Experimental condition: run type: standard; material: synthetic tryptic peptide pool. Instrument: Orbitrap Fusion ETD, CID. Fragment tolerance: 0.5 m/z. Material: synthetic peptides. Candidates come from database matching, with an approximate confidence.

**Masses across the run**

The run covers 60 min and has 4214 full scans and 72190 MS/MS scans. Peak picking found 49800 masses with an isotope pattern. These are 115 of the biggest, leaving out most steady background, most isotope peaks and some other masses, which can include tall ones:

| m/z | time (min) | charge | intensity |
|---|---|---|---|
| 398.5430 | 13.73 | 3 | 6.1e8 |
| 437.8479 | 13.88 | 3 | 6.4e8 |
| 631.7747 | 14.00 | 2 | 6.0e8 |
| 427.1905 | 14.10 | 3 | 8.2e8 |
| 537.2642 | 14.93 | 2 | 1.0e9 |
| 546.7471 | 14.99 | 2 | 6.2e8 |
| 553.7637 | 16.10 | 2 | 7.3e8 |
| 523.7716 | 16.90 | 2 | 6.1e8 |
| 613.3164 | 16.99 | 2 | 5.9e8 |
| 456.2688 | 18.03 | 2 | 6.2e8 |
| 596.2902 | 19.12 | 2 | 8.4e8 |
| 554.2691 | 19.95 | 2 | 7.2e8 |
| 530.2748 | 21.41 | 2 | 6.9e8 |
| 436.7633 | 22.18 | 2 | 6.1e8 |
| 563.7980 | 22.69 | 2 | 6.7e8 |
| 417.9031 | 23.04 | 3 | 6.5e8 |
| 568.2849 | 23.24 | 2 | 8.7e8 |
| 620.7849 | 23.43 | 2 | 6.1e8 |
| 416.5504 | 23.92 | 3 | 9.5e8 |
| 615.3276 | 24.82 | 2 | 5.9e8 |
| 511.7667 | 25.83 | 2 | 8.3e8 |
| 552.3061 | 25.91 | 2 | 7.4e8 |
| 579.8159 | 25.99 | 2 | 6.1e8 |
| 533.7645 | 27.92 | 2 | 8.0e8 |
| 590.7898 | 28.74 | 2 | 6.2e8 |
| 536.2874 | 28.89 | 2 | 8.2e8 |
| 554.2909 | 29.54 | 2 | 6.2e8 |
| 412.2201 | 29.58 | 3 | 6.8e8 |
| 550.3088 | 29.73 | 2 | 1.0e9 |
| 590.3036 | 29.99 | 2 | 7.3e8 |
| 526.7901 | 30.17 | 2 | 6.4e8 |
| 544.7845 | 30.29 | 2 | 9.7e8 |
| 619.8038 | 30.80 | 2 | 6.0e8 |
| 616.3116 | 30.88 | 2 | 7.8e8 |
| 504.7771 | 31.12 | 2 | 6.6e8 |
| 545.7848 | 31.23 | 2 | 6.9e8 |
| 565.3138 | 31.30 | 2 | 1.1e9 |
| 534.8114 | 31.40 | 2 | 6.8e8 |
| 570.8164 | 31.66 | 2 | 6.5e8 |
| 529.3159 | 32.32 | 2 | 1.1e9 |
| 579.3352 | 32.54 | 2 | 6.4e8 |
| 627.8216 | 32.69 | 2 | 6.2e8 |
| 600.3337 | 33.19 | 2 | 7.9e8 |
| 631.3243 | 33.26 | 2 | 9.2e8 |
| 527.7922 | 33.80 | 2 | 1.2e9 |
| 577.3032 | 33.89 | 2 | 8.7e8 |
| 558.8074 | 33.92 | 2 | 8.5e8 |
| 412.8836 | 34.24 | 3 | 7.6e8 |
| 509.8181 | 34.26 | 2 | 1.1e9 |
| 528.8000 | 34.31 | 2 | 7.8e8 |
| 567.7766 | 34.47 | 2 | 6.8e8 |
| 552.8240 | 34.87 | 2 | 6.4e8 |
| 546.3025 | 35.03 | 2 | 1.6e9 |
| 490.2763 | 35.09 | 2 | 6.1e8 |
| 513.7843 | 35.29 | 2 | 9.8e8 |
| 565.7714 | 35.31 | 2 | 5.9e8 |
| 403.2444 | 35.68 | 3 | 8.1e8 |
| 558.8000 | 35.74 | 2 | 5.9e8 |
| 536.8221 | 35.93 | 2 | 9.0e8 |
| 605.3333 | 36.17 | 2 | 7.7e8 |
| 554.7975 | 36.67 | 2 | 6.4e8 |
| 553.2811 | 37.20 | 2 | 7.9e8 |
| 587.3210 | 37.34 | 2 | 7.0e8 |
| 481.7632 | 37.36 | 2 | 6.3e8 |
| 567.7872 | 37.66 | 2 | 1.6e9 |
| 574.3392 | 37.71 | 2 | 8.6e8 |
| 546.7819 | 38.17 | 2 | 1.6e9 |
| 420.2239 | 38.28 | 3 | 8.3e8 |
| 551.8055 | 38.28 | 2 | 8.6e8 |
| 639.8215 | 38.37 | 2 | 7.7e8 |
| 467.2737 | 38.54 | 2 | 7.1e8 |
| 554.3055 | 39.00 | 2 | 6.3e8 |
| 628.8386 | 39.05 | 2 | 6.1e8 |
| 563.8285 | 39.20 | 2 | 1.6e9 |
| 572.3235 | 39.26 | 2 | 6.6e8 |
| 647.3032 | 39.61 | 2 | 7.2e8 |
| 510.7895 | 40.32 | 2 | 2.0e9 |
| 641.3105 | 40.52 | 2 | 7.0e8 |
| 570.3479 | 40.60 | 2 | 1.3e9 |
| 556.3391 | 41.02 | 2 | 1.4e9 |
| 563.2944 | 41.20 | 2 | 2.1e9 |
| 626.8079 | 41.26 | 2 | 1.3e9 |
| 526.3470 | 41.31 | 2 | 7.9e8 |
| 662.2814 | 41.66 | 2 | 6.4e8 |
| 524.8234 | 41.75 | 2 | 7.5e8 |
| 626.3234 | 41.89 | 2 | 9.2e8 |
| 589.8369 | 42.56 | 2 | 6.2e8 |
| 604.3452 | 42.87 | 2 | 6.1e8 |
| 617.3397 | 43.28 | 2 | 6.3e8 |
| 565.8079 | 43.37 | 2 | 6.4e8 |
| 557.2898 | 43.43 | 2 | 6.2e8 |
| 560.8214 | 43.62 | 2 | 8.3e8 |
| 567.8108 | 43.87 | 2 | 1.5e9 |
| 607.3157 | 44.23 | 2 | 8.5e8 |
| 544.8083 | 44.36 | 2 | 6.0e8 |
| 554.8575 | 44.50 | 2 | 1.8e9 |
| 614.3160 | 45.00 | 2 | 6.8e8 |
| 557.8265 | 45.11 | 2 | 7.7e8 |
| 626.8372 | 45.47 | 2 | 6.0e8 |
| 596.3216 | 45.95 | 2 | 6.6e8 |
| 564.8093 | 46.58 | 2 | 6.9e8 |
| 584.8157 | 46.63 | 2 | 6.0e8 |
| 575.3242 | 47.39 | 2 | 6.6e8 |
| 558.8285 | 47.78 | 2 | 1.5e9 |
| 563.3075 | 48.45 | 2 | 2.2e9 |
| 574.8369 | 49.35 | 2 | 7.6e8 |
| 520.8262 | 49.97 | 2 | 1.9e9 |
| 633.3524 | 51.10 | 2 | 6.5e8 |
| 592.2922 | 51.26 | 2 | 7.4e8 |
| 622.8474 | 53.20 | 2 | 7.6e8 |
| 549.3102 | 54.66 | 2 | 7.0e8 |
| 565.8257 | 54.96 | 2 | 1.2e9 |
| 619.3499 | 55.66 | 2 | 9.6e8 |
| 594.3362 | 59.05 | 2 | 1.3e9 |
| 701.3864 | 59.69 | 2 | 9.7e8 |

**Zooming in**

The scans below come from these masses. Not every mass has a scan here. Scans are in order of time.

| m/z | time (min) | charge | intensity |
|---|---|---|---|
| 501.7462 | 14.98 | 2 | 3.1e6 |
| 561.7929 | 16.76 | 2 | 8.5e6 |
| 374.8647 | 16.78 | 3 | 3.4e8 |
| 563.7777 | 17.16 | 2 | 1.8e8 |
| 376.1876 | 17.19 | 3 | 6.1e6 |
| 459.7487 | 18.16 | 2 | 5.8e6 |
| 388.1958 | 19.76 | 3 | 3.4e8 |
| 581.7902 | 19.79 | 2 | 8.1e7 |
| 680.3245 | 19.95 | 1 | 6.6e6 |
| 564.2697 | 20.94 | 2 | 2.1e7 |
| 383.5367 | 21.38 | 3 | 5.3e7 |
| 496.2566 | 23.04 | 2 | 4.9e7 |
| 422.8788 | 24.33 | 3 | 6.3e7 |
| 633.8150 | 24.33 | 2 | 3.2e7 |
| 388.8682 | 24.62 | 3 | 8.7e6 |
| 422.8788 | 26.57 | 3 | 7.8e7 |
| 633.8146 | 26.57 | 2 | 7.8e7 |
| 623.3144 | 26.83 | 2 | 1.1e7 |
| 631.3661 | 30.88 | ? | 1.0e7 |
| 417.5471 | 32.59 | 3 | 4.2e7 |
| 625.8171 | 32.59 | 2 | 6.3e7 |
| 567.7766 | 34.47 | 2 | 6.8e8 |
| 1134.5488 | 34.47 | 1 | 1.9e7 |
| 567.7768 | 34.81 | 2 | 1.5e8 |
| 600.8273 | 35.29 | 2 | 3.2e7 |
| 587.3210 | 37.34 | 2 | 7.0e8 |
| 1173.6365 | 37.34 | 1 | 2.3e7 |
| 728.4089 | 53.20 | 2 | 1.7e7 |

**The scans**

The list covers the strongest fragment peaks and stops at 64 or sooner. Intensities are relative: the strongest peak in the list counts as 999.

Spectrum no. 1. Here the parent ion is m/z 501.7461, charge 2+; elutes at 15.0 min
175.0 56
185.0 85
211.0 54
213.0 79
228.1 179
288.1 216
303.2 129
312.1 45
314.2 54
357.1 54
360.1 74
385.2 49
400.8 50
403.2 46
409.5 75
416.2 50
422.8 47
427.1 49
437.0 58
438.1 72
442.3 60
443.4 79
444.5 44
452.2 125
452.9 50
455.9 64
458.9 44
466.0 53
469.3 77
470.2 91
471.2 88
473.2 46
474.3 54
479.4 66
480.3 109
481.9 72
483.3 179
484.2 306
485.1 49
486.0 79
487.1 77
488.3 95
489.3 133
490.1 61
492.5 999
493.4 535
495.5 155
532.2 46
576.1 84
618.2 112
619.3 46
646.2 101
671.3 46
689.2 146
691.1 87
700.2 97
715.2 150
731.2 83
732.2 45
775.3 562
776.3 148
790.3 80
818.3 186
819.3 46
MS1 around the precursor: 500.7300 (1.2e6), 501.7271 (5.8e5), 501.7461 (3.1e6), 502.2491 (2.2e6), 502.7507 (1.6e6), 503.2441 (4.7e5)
Annotated peaks:
- 175.0: y1 +R
- 303.2: y2 +Q
- 360.1: y3 +G
- 489.3: y4 +E
- 618.2: y5 +E
- 689.2: y6 +A
- 818.3: y7 +E
- 185.0: b2 +LA
- 314.2: b3 +E
- 385.2: b4 +A
- 700.2: b7 +EEG
- 671.3: y6-H2O
- 357.1: a4
- 492.5: prec-H2O 2+
- 619.3: y5 iso1
- 819.3: y7 iso1
Best hit: LAEAEEGQR [0.99]

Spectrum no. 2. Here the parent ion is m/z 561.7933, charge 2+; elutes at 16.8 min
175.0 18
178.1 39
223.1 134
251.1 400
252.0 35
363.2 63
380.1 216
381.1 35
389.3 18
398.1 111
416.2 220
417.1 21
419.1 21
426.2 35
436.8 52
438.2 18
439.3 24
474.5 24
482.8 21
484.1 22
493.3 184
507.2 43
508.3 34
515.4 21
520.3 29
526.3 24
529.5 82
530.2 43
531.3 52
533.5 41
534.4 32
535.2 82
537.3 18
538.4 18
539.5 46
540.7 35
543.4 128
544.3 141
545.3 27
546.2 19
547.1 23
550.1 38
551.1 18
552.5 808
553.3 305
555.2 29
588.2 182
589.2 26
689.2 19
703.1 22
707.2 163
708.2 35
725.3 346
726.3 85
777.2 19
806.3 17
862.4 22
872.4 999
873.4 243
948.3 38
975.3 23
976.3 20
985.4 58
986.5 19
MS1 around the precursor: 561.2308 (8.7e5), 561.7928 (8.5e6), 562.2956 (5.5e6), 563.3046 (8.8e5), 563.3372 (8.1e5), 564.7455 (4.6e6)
Annotated peaks:
- 175.0: y1 +R
- 416.2: y4 +VAA
- 531.3: y5 +D
- 588.2: y6 +G
- 725.3: y7 +H
- 363.2: y7 2+
- 872.4: y8 +F
- 436.8: y8 2+
- 985.4: y9 +L
- 493.3: y9 2+
- 251.1: b2 +HL
- 398.1: b3 +F
- 535.2: b4 +H
- 707.2: b6 +GD
- 806.3: b7 +V
- 948.3: b9 +AA
- 380.1: b3-H2O
- 689.2: b6-H2O
- 223.1: a2
- 507.2: a4
- 552.5: prec-H2O 2+
- 417.1: y4 iso1
- 589.2: y6 iso1
- 726.3: y7 iso1
- 873.4: y8 iso1
- 986.5: y9 iso1
Best hit: HLFHGDVAAR [0.99]

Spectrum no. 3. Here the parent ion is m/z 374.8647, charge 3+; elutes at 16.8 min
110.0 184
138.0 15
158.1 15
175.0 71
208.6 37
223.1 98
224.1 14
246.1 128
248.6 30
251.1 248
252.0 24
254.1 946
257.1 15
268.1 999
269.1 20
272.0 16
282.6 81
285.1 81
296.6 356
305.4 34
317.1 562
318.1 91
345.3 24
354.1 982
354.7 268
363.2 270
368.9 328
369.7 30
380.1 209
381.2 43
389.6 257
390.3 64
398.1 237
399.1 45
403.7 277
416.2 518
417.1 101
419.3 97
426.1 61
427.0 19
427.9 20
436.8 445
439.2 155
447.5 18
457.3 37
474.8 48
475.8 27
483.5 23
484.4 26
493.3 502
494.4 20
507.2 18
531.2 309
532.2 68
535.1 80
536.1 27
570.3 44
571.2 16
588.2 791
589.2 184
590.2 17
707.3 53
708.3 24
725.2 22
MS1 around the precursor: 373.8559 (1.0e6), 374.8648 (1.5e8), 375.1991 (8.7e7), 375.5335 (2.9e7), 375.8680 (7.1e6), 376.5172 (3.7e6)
The same neutral mass as scan 2, in a different charge state and at about the same time. Recurring here: that scan's y1, y4, y5, y6, y7, y7 2+, y8 2+ and y9 2+.
Annotated peaks:
- 175.0: y1 +R
- 246.1: y2 +A
- 317.1: y3 +A
- 416.2: y4 +V
- 208.6: y4 2+
- 531.2: y5 +D
- 588.2: y6 +G
- 725.2: y7 +H
- 363.2: y7 2+
- 436.8: y8 2+ +F
- 493.3: y9 2+ +L
- 251.1: b2 +HL
- 398.1: b3 +F
- 535.1: b4 +H
- 268.1: b4 2+
- 296.6: b5 2+ +G
- 707.3: b6 +D
- 354.1: b6 2+
- 403.7: b7 2+ +V
- 439.2: b8 2+ +A
- 474.8: b9 2+ +A
- 570.3: y6-H2O
- 380.1: b3-H2O
- 223.1: a2
- 368.9: prec-H2O 3+
- 110.0: Imm-H
- 381.2: b3-H2O iso1
- 399.1: b3 iso1
- 417.1: y4 iso1
- 532.2: y5 iso1
- 536.1: b4 iso1
- 571.2: y6-H2O iso1
- 589.2: y6 iso1
Best hit: HLFHGDVAAR [0.99]

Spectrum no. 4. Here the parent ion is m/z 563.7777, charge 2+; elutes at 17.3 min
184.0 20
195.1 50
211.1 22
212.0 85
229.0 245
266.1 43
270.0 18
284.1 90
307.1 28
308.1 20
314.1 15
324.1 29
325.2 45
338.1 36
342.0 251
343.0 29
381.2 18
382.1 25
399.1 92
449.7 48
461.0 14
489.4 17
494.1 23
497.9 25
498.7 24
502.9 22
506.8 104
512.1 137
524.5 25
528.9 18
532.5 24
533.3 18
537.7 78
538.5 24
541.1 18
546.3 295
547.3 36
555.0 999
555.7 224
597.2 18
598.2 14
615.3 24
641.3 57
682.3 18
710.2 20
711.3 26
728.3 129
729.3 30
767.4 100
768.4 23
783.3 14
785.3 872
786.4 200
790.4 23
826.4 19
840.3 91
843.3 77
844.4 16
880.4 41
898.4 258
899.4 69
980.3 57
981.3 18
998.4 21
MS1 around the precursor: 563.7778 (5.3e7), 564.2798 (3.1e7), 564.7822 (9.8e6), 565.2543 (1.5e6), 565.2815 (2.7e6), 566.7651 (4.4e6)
Annotated peaks:
- 284.1: y2 +HK
- 512.1: y4 +ID
- 641.3: y5 +E
- 785.3: y7 +GS
- 898.4: y8 +L
- 449.7: y8 2+
- 506.8: y9 2+ +N
- 229.0: b2 +NN
- 342.0: b3 +L
- 615.3: b6 +GSE
- 843.3: b8 +ID
- 980.3: b9 +H
- 266.1: y2-H2O
- 494.1: y4-H2O
- 767.4: y7-H2O
- 880.4: y8-H2O
- 211.1: b2-H2O
- 212.0: b2-NH3
- 324.1: b3-H2O
- 325.2: b3-NH3
- 597.2: b6-H2O
- 314.1: a3
- 399.1: y3 or b4
- 728.3: y6 or b7
- 555.0: prec-H2O 2+
- 555.7: prec-NH3 2+
- 768.4: y7-H2O iso1
- 786.4: y7 iso1
- 844.4: b8 iso1
- 899.4: y8 iso1
- 981.3: b9 iso1
Best hit: NNLGSEIDHK [0.99]

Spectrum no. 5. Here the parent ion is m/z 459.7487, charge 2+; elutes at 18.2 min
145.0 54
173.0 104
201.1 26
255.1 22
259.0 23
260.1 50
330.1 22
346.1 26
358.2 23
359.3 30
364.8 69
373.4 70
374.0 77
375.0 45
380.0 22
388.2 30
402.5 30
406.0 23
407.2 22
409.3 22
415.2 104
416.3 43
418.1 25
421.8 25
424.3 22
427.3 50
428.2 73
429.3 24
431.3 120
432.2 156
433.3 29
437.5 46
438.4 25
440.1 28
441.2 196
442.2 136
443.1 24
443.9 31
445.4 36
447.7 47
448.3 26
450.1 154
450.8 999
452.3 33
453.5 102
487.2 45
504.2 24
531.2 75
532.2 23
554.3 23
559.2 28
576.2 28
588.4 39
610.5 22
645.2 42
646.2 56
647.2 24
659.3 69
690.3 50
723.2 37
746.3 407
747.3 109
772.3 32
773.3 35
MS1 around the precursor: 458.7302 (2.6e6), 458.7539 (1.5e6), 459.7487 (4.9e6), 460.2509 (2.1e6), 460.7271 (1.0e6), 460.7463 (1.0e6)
Annotated peaks:
- 432.2: y4
- 531.2: y5 +V
- 746.3: y7 +SQ
- 173.0: b2 +TA
- 388.2: b4 +SQ
- 487.2: b5 +V
- 772.3: b8 +GDL
- 415.2: y4-NH3
- 145.0: a2
- 450.8: prec-H2O 2+
- 433.3: y4 iso1
- 532.2: y5 iso1
- 747.3: y7 iso1
Best hit: TASQVGDLK [0.99]

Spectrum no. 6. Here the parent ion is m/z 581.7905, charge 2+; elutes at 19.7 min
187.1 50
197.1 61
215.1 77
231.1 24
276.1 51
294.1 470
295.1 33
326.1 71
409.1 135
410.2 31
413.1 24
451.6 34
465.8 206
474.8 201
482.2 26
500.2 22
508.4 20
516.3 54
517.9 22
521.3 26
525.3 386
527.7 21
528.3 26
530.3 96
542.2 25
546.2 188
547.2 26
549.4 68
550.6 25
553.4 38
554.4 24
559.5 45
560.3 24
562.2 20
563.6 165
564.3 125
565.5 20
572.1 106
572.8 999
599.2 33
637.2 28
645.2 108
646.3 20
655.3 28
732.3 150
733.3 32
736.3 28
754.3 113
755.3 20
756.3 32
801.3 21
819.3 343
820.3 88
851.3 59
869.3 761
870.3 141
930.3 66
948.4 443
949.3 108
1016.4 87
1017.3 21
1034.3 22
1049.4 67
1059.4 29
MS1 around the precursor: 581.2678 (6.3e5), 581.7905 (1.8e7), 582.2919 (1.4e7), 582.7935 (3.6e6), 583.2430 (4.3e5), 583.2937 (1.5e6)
Annotated peaks:
- 294.1: y2 +FK
- 409.1: y3 +D
- 546.2: y4 +H
- 645.2: y5 +V
- 732.3: y6 +S
- 819.3: y7 +S
- 948.4: y8 +E
- 474.8: y8 2+
- 1049.4: y9 +T
- 525.3: y9 2+
- 215.1: b2 +LT
- 754.3: b7
- 869.3: b8 +D
- 1016.4: b9 +F
- 276.1: y2-H2O
- 801.3: y7-H2O
- 930.3: y8-H2O
- 465.8: y8-H2O 2+
- 197.1: b2-H2O
- 326.1: b3-H2O
- 413.1: b4-H2O
- 500.2: b5-H2O
- 599.2: b6-H2O
- 736.3: b7-H2O
- 851.3: b8-H2O
- 187.1: a2
- 572.8: prec-H2O 2+
- 547.2: y4 iso1
- 646.3: y5 iso1
- 733.3: y6 iso1
- 755.3: b7 iso1
- 820.3: y7 iso1
- 870.3: b8 iso1
- 949.3: y8 iso1
- 1017.3: b9 iso1
Best hit: LTESSVHDFK [0.99]

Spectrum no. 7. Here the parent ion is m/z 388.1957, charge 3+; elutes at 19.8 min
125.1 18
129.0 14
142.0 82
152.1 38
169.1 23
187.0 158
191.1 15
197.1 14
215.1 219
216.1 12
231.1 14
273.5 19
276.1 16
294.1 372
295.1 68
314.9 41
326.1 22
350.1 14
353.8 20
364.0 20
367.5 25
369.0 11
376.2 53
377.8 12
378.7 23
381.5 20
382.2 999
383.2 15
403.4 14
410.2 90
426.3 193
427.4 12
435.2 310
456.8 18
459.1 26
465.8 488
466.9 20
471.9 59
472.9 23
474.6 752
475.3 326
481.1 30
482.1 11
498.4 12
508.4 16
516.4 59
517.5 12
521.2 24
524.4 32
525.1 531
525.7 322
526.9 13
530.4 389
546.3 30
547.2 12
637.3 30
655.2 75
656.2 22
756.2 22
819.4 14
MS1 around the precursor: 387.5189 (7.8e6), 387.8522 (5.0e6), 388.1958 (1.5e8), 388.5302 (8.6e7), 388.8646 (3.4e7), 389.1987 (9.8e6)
Same neutral mass as scan 6, at another charge and at about the same time. The peaks in common include that scan's b2, y2, y4, y8 2+ and y9 2+.
Annotated peaks:
- 294.1: y2 +FK
- 546.3: y4 +HD
- 410.2: y7 2+ +SSV
- 474.6: y8 2+ +E
- 525.1: y9 2+ +T
- 215.1: b2 +LT
- 435.2: b8 2+
- 326.1: b3-H2O
- 426.3: b8-H2O 2+
- 187.0: a2
- 382.2: prec-H2O 3+
- 547.2: y4 iso1
Best hit: LTESSVHDFK [0.99]

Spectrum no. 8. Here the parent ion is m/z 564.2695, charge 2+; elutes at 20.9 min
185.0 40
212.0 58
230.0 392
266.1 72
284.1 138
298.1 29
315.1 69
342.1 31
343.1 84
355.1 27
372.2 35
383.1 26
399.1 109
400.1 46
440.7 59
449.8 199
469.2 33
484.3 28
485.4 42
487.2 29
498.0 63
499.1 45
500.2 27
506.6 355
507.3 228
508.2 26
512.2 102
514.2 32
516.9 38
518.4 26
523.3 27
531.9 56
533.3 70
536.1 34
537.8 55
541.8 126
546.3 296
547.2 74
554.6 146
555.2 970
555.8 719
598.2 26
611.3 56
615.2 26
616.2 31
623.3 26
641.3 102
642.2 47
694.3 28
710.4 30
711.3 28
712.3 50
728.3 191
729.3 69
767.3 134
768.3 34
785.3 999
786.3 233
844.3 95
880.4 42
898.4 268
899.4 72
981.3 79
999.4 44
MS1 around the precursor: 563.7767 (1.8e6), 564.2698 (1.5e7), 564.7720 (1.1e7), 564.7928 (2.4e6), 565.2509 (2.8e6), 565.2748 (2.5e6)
Relative to scan 4, this peptide measures about 0.98 Da heavier. Recurring here: scan 4's y2, y4, y5, y7, y8, y8 2+ and y9 2+.
Annotated peaks:
- 284.1: y2 +HK
- 399.1: y3 +D
- 512.2: y4 +I
- 641.3: y5 +E
- 728.3: y6 +S
- 785.3: y7 +G
- 898.4: y8 +L
- 449.8: y8 2+
- 507.3: y9 2+ +N(+0.98)
- 230.0: b2 +NN(+0.98)
- 343.1: b3 +L
- 400.1: b4 +G
- 487.2: b5 +S
- 616.2: b6 +E
- 729.3: b7 +I
- 844.3: b8 +D
- 981.3: b9 +H
- 266.1: y2-H2O
- 623.3: y5-H2O
- 710.4: y6-H2O
- 767.3: y7-H2O
- 880.4: y8-H2O
- 212.0: b2-H2O
- 383.1: b4-NH3
- 469.2: b5-H2O
- 598.2: b6-H2O
- 712.3: b7-NH3
- 315.1: a3
- 372.2: a4
- 555.2: prec-H2O 2+
- 642.2: y5 iso1
- 786.3: y7 iso1
- 899.4: y8 iso1
Best hit: NN(+0.98)LGSEIDHK [0.65]; N(+0.98)NLGSEIDHK [0.35]

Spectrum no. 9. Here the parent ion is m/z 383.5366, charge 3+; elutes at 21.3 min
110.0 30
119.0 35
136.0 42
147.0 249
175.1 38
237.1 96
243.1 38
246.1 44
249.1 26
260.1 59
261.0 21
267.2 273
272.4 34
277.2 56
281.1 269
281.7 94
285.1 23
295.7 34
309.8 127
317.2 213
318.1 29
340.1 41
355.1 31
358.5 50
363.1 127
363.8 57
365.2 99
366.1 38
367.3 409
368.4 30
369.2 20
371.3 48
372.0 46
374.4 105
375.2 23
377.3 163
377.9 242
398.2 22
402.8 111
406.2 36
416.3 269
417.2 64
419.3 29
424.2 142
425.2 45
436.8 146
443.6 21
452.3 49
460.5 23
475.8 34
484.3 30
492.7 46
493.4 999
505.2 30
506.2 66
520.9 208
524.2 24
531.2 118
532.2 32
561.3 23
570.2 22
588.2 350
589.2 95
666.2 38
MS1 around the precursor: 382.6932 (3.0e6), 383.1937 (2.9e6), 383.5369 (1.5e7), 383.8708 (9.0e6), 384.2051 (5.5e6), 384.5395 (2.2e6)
Compared with scan 3, this peptide measures about 26.02 Da heavier. Shared peaks include scan 3's y2, y3, y4, y5, y6, y7 2+, y8 2+ and y9 2+. Shifted by that mass, divided by the ion's charge: that scan's b2 to 277.2, b3 to 424.2, b4 to 561.3, b4 2+ to 281.1, b5 2+ to 309.8.
Annotated peaks:
- 175.1: y1 +R
- 246.1: y2 +A
- 317.2: y3 +A
- 416.3: y4 +V
- 531.2: y5 +D
- 588.2: y6 +G
- 363.1: y7 2+ +H
- 436.8: y8 2+ +F
- 493.4: y9 2+ +L
- 277.2: b2 +(+26.02)-HL
- 424.2: b3 +F
- 561.3: b4 +H
- 281.1: b4 2+
- 309.8: b5 2+ +G
- 367.3: b6 2+ +D
- 398.2: y4-H2O
- 406.2: b3-H2O
- 136.0: a1
- 249.1: a2
- 110.0: Imm-H
- 417.2: y4 iso1
- 425.2: b3 iso1
- 532.2: y5 iso1
- 589.2: y6 iso1
Best hit: (+26.02)-HLFHGDVAAR [0.80]

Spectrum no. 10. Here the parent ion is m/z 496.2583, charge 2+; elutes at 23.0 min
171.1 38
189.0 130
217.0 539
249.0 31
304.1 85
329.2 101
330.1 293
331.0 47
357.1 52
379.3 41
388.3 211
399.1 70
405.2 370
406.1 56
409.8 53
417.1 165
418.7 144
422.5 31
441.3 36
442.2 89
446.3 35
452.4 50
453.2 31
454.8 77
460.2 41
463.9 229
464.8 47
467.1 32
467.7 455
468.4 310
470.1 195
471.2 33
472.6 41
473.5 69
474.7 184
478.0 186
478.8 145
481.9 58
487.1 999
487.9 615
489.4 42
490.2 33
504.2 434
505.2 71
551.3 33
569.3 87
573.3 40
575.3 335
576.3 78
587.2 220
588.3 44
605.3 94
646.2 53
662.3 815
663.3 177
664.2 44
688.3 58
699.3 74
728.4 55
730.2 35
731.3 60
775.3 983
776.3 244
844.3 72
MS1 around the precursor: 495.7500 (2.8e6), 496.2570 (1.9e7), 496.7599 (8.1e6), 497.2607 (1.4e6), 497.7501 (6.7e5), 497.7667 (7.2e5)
Annotated peaks:
- 304.1: y2 +ER
- 405.2: y3 +T
- 504.2: y4 +V
- 575.3: y5 +A
- 662.3: y6 +S
- 775.3: y7 +L
- 388.3: y7 2+
- 217.0: b2 +SE
- 330.1: b3 +L
- 417.1: b4 +S
- 587.2: b6 +AV
- 688.3: b7 +T
- 399.1: b4-H2O
- 470.1: b5-H2O
- 569.3: b6-H2O
- 189.0: a2
- 487.1: prec-H2O 2+
- 406.1: y3 iso1
- 471.2: b5-H2O iso1
- 505.2: y4 iso1
- 576.3: y5 iso1
- 588.3: b6 iso1
- 663.3: y6 iso1
- 776.3: y7 iso1
Best hit: SELSAVTER [0.99]

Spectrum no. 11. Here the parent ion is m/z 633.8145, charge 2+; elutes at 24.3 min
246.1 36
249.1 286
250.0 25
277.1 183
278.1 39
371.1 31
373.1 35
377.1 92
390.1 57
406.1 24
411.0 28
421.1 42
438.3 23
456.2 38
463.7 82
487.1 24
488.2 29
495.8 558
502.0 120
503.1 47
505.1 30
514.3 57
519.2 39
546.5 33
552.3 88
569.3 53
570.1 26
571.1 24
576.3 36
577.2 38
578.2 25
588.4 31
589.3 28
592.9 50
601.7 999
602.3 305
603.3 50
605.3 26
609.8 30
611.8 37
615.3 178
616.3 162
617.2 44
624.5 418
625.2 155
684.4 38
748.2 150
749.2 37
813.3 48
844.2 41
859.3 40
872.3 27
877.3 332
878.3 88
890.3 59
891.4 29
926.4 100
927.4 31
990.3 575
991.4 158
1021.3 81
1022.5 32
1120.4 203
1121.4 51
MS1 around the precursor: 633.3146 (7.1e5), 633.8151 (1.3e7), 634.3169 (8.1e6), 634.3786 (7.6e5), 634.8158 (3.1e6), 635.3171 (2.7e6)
Annotated peaks:
- 246.1: y2 +VK
- 377.1: y3 +M
- 514.3: y4 +H
- 748.2: y6 +M(+15.99)S
- 877.3: y7 +E
- 990.3: y8 +I
- 495.8: y8 2+
- 552.3: y9 2+ +I
- 277.1: b2 +YI
- 390.1: b3 +I
- 519.2: b4 +E
- 890.3: b7 +M(+15.99)SH
- 1021.3: b8 +M
- 1120.4: b9 +V
- 859.3: y7-H2O
- 872.3: b7-H2O
- 249.1: a2
- 624.5: prec-H2O 2+
- 749.2: y6 iso1
- 878.3: y7 iso1
- 891.4: b7 iso1
- 991.4: y8 iso1
- 1022.5: b8 iso1
- 1121.4: b9 iso1
Best hit: YIIEM(+15.99)SHMVK [0.99]

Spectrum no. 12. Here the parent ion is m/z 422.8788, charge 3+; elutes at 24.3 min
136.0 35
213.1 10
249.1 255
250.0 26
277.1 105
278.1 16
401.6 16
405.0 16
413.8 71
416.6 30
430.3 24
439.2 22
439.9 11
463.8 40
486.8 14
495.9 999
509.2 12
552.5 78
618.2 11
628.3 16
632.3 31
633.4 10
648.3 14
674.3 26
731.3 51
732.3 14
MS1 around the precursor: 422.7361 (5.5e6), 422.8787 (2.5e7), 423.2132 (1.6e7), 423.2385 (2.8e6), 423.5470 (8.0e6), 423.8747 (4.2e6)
Annotated peaks:
- 439.2: y7 2+
- 495.9: y8 2+ +I
- 277.1: b2 +YI
- 731.3: y6-NH3
- 430.3: y7-H2O 2+
- 632.3: b5-H2O
- 249.1: a2
- 633.4: b5-H2O iso1
- 732.3: y6-NH3 iso1
Best hit: YIIEMSHM(+15.99)VK [0.50]; YIIEM(+15.99)SHMVK [0.40]

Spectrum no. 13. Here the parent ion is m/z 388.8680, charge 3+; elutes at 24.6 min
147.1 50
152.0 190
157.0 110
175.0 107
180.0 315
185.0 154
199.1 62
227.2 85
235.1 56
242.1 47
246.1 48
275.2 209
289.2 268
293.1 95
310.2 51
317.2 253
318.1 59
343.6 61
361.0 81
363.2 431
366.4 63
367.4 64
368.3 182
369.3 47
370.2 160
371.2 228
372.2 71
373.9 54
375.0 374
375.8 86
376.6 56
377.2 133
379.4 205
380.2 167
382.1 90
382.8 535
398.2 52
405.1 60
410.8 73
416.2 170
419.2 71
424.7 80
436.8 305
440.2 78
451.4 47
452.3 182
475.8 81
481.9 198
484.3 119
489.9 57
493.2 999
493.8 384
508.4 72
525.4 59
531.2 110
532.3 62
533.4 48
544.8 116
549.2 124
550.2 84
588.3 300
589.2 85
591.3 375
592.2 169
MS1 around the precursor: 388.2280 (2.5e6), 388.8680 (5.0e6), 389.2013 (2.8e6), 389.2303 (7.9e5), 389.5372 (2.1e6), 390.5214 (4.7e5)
Compared with scan 3, this peptide measures about 42.01 Da heavier. The peaks in common include that scan's y2, y3, y4, y5, y6, y7 2+, y8 2+ and y9 2+. Shifted by that mass, divided by the ion's charge: that scan's b2 to 293.1, b3 to 440.2, b4 2+ to 289.2, b6 2+ to 375.0, b7 2+ to 424.7.
Annotated peaks:
- 175.0: y1 +R
- 246.1: y2 +A
- 317.2: y3 +A
- 416.2: y4 +V
- 531.2: y5 +D
- 588.3: y6 +G
- 363.2: y7 2+ +H
- 436.8: y8 2+ +F
- 493.2: y9 2+ +L
- 180.0: b1 +(+42.01)-H
- 293.1: b2 +L
- 440.2: b3 +F
- 289.2: b4 2+ +H
- 375.0: b6 2+ +GD
- 424.7: b7 2+ +V
- 157.0: y1-H2O
- 398.2: y4-H2O
- 275.2: b2-H2O
- 152.0: a1
- 382.8: prec-H2O 3+
- 589.2: y6 iso1
Best hit: (+42.01)-HLFHGDVAAR [0.85]

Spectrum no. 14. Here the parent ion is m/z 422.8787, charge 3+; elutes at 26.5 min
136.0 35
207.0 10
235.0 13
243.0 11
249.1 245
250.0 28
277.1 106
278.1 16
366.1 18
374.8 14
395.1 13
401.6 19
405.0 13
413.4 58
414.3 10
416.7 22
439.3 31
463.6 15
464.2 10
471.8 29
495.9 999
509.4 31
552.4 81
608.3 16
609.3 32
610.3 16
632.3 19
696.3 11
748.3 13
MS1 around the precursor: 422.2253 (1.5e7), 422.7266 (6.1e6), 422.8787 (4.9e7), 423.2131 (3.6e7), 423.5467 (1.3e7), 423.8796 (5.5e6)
The same neutral mass as scan 11, at another charge, but 2 min later. A modification may sit on another residue here, which would move the fragments between the two sites. Recurring here: scan 11's b2, y8 2+ and y9 2+.
Annotated peaks:
- 439.3: y7 2+
- 495.9: y8 2+ +I
- 552.4: y9 2+ +I
- 277.1: b2 +YI
- 249.1: a2
Best hit: YIIEMSHM(+15.99)VK [0.55]; YIIEM(+15.99)SHMVK [0.35]

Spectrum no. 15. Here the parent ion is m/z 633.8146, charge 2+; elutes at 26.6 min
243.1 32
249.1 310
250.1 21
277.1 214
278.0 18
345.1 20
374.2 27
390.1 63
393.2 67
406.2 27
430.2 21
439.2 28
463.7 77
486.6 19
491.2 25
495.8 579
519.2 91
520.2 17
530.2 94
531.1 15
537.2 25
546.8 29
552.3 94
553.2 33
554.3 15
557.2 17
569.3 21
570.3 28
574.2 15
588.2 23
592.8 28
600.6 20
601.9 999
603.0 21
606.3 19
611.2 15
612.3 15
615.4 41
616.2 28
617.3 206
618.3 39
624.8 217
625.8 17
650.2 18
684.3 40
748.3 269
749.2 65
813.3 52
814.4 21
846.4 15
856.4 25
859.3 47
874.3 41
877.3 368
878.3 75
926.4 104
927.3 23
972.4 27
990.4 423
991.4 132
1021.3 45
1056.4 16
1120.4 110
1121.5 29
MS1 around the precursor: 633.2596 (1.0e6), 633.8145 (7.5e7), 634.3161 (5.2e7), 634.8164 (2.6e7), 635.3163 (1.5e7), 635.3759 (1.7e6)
The same precursor as scan 11, but 2 min later. A modification may sit on another residue here, which would move the fragments between the two sites. Shared peaks include that scan's b4, b8, b9, y6, y7, y8, y8 2+ and y9 2+.
Annotated peaks:
- 393.2: y3 +M(+15.99)VK
- 530.2: y4 +H
- 617.3: y5 +S
- 748.3: y6 +M
- 877.3: y7 +E
- 439.2: y7 2+
- 990.4: y8 +I
- 495.8: y8 2+
- 552.3: y9 2+ +I
- 277.1: b2 +YI
- 390.1: b3 +I
- 519.2: b4 +E
- 650.2: b5 +M
- 874.3: b7 +SH
- 1021.3: b8 +M(+15.99)
- 1120.4: b9 +V
- 859.3: y7-H2O
- 972.4: y8-H2O
- 856.4: b7-H2O
- 249.1: a2
- 491.2: a4
- 624.8: prec-H2O 2+
- 520.2: b4 iso1
- 531.1: y4 iso1
- 618.3: y5 iso1
- 749.2: y6 iso1
- 878.3: y7 iso1
- 991.4: y8 iso1
- 1121.5: b9 iso1
Best hit: YIIEMSHM(+15.99)VK [0.99]

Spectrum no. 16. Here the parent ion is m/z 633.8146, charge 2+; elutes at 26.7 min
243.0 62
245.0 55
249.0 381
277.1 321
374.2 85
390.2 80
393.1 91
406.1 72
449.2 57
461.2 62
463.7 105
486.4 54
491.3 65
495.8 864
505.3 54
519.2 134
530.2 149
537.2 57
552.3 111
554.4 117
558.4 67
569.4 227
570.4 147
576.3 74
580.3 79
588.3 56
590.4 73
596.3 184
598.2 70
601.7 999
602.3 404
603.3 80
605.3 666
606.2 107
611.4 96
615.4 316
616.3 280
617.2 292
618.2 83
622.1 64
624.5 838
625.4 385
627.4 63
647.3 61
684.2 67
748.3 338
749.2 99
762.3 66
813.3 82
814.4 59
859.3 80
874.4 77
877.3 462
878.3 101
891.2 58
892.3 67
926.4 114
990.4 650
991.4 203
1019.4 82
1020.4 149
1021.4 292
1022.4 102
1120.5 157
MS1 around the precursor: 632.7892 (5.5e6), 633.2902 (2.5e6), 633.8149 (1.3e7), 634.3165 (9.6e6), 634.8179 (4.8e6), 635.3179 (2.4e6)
The same precursor as scan 15 and at about the same time. The peaks in common include scan 15's y3, y4, y5, y6, y7, y8, y8 2+ and y9 2+.
Annotated peaks:
- 393.1: y3 +M(+15.99)VK
- 530.2: y4 +H
- 617.2: y5 +S
- 748.3: y6 +M
- 877.3: y7 +E
- 990.4: y8 +I
- 495.8: y8 2+
- 552.3: y9 2+ +I
- 277.1: b2 +YI
- 390.2: b3 +I
- 519.2: b4 +E
- 874.4: b7 +MSH
- 1021.4: b8 +M(+15.99)
- 1120.5: b9 +V
- 859.3: y7-H2O
- 249.0: a2
- 491.3: a4
- 624.5: prec-H2O 2+
- 618.2: y5 iso1
- 749.2: y6 iso1
- 878.3: y7 iso1
- 991.4: y8 iso1
- 1022.4: b8 iso1
Best hit: YIIEMSHM(+15.99)VK [0.99]

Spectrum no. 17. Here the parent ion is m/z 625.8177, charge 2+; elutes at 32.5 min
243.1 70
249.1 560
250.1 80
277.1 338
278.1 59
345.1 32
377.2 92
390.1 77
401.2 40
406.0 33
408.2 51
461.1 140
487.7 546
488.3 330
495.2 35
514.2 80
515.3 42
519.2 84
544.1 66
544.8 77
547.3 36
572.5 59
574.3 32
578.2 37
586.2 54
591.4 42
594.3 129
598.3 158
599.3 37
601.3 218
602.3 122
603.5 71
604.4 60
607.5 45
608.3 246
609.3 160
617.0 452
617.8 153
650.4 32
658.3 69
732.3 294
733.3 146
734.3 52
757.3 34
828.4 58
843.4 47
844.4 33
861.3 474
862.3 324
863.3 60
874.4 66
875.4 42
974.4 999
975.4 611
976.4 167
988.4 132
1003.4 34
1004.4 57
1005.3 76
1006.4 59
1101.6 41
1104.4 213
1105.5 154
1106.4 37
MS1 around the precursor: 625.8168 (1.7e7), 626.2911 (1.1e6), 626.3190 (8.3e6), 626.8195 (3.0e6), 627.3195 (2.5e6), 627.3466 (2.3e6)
Relative to scan 11, the neutral mass is about 15.99 Da lighter. The peaks in common include scan 11's b2, b3, b4, y3 and y4. Shifted by that mass: scan 11's b7 to 874.4, b8 to 1005.3, b9 to 1104.4, y6 to 732.3, y7 to 861.3.
Annotated peaks:
- 377.2: y3 +MVK
- 514.2: y4 +H
- 601.3: y5 +S
- 732.3: y6 +M
- 861.3: y7 +E
- 974.4: y8 +I
- 487.7: y8 2+
- 277.1: b2 +YI
- 390.1: b3 +I
- 519.2: b4 +E
- 650.4: b5 +M
- 874.4: b7 +SH
- 1005.3: b8 +M
- 1104.4: b9 +V
- 843.4: y7-H2O
- 249.1: a2
- 617.0: prec-H2O 2+
- 733.3: y6 iso1
- 862.3: y7 iso1
- 875.4: b7 iso1
- 975.4: y8 iso1
- 1006.4: b8 iso1
- 1105.5: b9 iso1
Best hit: YIIEMSHMVK [0.99]

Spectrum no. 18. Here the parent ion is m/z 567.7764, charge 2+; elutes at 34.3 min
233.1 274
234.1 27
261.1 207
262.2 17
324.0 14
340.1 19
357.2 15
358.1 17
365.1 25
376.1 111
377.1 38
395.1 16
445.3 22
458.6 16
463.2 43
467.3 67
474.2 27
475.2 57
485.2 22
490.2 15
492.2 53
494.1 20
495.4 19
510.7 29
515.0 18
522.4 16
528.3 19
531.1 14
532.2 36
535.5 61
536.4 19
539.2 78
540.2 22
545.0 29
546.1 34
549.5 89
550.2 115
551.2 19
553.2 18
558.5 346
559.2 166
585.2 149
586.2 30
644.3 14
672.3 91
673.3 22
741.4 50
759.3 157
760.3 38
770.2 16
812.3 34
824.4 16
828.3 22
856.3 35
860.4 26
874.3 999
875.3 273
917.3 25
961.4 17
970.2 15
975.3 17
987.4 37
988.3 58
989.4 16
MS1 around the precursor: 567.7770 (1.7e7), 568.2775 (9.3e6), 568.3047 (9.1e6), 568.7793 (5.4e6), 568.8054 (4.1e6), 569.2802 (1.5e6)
Annotated peaks:
- 365.1: y3 +FAK
- 585.2: y5 +GY
- 672.3: y6 +S
- 759.3: y7 +S
- 874.3: y8 +D
- 987.4: y9 +L
- 261.1: b2 +FL
- 376.1: b3 +D
- 463.2: b4 +S
- 550.2: b5 +S
- 917.3: b8 +GYF
- 988.3: b9 +A
- 741.4: y7-H2O
- 856.3: y8-H2O
- 532.2: b5-H2O
- 233.1: a2
- 558.5: prec-H2O 2+
- 377.1: b3 iso1
- 551.2: b5 iso1
- 586.2: y5 iso1
- 673.3: y6 iso1
- 760.3: y7 iso1
- 875.3: y8 iso1
- 989.4: b9 iso1
Best hit: FLDSSGYFAK [0.99]

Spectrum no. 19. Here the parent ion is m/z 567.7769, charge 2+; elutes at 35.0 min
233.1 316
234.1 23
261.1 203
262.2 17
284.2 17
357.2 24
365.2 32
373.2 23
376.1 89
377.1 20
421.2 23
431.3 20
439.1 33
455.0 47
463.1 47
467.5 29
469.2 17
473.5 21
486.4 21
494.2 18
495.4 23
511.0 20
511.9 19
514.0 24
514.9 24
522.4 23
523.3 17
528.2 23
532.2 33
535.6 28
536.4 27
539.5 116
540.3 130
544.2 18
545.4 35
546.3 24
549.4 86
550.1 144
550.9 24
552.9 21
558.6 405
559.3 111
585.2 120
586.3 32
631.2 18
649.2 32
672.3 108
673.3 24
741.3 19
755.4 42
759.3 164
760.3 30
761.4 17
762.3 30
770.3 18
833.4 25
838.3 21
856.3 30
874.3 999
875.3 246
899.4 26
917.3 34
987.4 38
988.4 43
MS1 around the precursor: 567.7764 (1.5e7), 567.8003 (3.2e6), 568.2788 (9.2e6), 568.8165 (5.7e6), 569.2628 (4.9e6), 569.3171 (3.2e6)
Same precursor as scan 18. Shared peaks include that scan's b8, b9, y3, y5, y6, y7, y8 and y9.
Annotated peaks:
- 365.2: y3 +FAK
- 528.2: y4 +Y
- 585.2: y5 +G
- 672.3: y6 +S
- 759.3: y7 +S
- 874.3: y8 +D
- 987.4: y9 +L
- 261.1: b2 +FL
- 376.1: b3 +D
- 463.1: b4 +S
- 550.1: b5 +S
- 770.3: b7 +GY
- 917.3: b8 +F
- 988.4: b9 +A
- 856.3: y8-H2O
- 532.2: b5-H2O
- 899.4: b8-H2O
- 233.1: a2
- 558.6: prec-H2O 2+
- 377.1: b3 iso1
- 586.3: y5 iso1
- 673.3: y6 iso1
- 760.3: y7 iso1
- 875.3: y8 iso1
Best hit: FLDSSGYFAK [0.99]

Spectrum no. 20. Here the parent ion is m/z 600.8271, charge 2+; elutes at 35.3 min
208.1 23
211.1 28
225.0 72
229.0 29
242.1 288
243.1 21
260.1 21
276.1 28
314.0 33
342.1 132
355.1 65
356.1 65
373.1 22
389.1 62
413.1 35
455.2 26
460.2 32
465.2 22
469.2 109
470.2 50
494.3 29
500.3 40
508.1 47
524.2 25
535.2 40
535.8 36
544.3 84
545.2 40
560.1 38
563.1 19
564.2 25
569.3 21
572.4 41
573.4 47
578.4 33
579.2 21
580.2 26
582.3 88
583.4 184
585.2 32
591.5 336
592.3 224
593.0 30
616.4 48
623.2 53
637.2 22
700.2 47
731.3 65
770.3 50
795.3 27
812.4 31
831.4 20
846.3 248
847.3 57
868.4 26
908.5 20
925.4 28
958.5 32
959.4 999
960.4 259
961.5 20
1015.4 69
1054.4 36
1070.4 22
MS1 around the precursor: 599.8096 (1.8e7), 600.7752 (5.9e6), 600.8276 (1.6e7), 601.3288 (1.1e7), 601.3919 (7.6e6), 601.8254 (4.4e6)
Annotated peaks:
- 276.1: y2 +EK
- 389.1: y3 +I
- 831.4: y7
- 959.4: y8 +Q
- 242.1: b3 +AAV
- 469.2: b5 +QV
- 582.3: b6 +L
- 812.4: b8 +DD
- 925.4: b9 +I
- 1054.4: b10 +E
- 564.2: b6-H2O
- 795.3: b8-NH3
- 908.5: b9-NH3
- 342.1: a4
- 591.5: prec-H2O 2+
- 960.4: y8 iso1
Best hit: AAVQVLDDIEK [0.75]

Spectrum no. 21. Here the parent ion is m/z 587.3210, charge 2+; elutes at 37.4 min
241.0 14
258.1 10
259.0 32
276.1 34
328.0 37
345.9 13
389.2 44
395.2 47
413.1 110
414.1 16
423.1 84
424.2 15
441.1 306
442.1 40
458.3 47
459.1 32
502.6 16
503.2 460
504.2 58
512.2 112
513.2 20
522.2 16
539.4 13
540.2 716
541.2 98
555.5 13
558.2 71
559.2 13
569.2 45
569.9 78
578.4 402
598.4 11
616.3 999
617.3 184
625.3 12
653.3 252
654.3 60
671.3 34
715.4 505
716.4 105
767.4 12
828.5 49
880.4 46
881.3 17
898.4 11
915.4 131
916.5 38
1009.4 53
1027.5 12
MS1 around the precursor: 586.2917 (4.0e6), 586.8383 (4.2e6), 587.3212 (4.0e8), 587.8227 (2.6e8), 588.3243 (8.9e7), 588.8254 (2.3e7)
Annotated peaks:
- 276.1: y2 +EK
- 389.2: y3 +L
- 503.2: y4 +N
- 616.3: y5 +I
- 715.4: y6 +V
- 828.5: y7 +L
- 915.4: y8 +S
- 458.3: y8 2+
- 259.0: b2 +EE
- 459.1: b4 +SL
- 558.2: b5 +V
- 671.3: b6 +I
- 241.0: b2-H2O
- 328.0: b3-H2O
- 441.1: b4-H2O
- 540.2: b5-H2O
- 653.3: b6-H2O
- 767.4: b7-H2O
- 880.4: b8-H2O
- 1009.4: b9-H2O
- 578.4: prec-H2O 2+
- 504.2: y4 iso1
- 541.2: b5-H2O iso1
- 559.2: b5 iso1
- 617.3: y5 iso1
- 654.3: b6-H2O iso1
- 716.4: y6 iso1
- 916.5: y8 iso1
Best hit: EESLVINLEK [0.99]

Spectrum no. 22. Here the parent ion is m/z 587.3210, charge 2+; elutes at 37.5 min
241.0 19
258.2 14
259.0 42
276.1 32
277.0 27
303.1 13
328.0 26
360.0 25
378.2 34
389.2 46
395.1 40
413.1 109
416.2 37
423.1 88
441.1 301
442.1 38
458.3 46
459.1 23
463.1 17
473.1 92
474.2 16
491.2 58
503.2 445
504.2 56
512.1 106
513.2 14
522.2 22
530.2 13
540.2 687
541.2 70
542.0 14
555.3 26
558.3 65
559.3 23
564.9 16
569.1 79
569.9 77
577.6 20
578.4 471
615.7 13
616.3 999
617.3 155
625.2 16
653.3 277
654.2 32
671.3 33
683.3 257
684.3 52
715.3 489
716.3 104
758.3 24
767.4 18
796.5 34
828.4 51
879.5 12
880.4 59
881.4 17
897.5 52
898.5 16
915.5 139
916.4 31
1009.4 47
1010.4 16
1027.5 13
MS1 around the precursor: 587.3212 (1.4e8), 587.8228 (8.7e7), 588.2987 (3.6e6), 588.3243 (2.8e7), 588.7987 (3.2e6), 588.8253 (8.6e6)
The same precursor as scan 21 and at about the same time. Recurring here: scan 21's y2, y3, y4, y5, y6, y7, y8 and y8 2+.
Annotated peaks:
- 276.1: y2 +EK
- 389.2: y3 +L
- 503.2: y4 +N
- 616.3: y5 +I
- 715.3: y6 +V
- 828.4: y7 +L
- 915.5: y8 +S
- 458.3: y8 2+
- 459.1: b4
- 558.3: b5 +V
- 671.3: b6 +I
- 897.5: y8-H2O
- 328.0: b3-H2O
- 441.1: b4-H2O
- 540.2: b5-H2O
- 653.3: b6-H2O
- 880.4: b8-H2O
- 1009.4: b9-H2O
- 578.4: prec-H2O 2+
- 504.2: y4 iso1
- 541.2: b5-H2O iso1
- 559.3: b5 iso1
- 617.3: y5 iso1
- 654.2: b6-H2O iso1
- 716.3: y6 iso1
- 916.4: y8 iso1
Best hit: EESLVINLEK [0.99]

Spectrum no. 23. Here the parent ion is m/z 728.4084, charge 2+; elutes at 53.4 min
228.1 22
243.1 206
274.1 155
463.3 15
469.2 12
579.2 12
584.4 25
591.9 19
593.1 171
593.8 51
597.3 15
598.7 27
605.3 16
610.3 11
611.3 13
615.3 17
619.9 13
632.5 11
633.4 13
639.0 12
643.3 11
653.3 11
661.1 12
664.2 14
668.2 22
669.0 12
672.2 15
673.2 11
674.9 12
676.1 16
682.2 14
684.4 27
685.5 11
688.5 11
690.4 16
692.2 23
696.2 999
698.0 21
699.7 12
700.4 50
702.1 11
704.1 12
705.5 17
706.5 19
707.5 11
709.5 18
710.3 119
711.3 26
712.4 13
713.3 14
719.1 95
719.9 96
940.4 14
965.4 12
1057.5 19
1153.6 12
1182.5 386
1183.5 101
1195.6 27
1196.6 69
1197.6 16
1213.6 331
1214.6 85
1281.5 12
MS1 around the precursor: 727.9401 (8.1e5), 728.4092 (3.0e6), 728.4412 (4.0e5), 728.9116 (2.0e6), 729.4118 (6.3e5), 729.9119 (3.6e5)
Annotated peaks: nothing assigned
Best hit: no reliable match

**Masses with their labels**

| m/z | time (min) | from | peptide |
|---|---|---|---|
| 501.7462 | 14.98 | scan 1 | LAEAEEGQR |
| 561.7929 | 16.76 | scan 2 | HLFHGDVAAR |
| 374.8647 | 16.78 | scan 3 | HLFHGDVAAR |
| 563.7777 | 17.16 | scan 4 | NNLGSEIDHK |
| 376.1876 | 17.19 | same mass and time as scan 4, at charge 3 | NNLGSEIDHK |
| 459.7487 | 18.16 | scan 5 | TASQVGDLK |
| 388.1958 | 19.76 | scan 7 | LTESSVHDFK |
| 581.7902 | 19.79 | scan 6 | LTESSVHDFK |
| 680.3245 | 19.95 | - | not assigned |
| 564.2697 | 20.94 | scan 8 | NN(+0.98)LGSEIDHK (site uncertain) |
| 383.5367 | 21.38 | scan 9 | (+26.02)-HLFHGDVAAR (uncertain) |
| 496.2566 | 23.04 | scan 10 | SELSAVTER |
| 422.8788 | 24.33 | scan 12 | YIIEMSHM(+15.99)VK (site uncertain) |
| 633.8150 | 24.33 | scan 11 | YIIEM(+15.99)SHMVK |
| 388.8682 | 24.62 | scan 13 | (+42.01)-HLFHGDVAAR |
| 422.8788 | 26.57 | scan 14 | YIIEMSHM(+15.99)VK (site uncertain) |
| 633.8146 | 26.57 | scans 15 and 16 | YIIEMSHM(+15.99)VK |
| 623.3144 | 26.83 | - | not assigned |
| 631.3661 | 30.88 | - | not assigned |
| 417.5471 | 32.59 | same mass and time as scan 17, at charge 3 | YIIEMSHMVK |
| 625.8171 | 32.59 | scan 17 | YIIEMSHMVK |
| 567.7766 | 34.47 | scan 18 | FLDSSGYFAK |
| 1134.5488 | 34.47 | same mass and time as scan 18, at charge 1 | FLDSSGYFAK |
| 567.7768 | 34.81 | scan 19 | FLDSSGYFAK |
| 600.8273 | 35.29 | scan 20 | AAVQVLDDIEK (uncertain) |
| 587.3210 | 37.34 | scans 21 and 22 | EESLVINLEK |
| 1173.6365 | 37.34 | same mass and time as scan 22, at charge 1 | EESLVINLEK |
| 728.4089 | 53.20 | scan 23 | not assigned |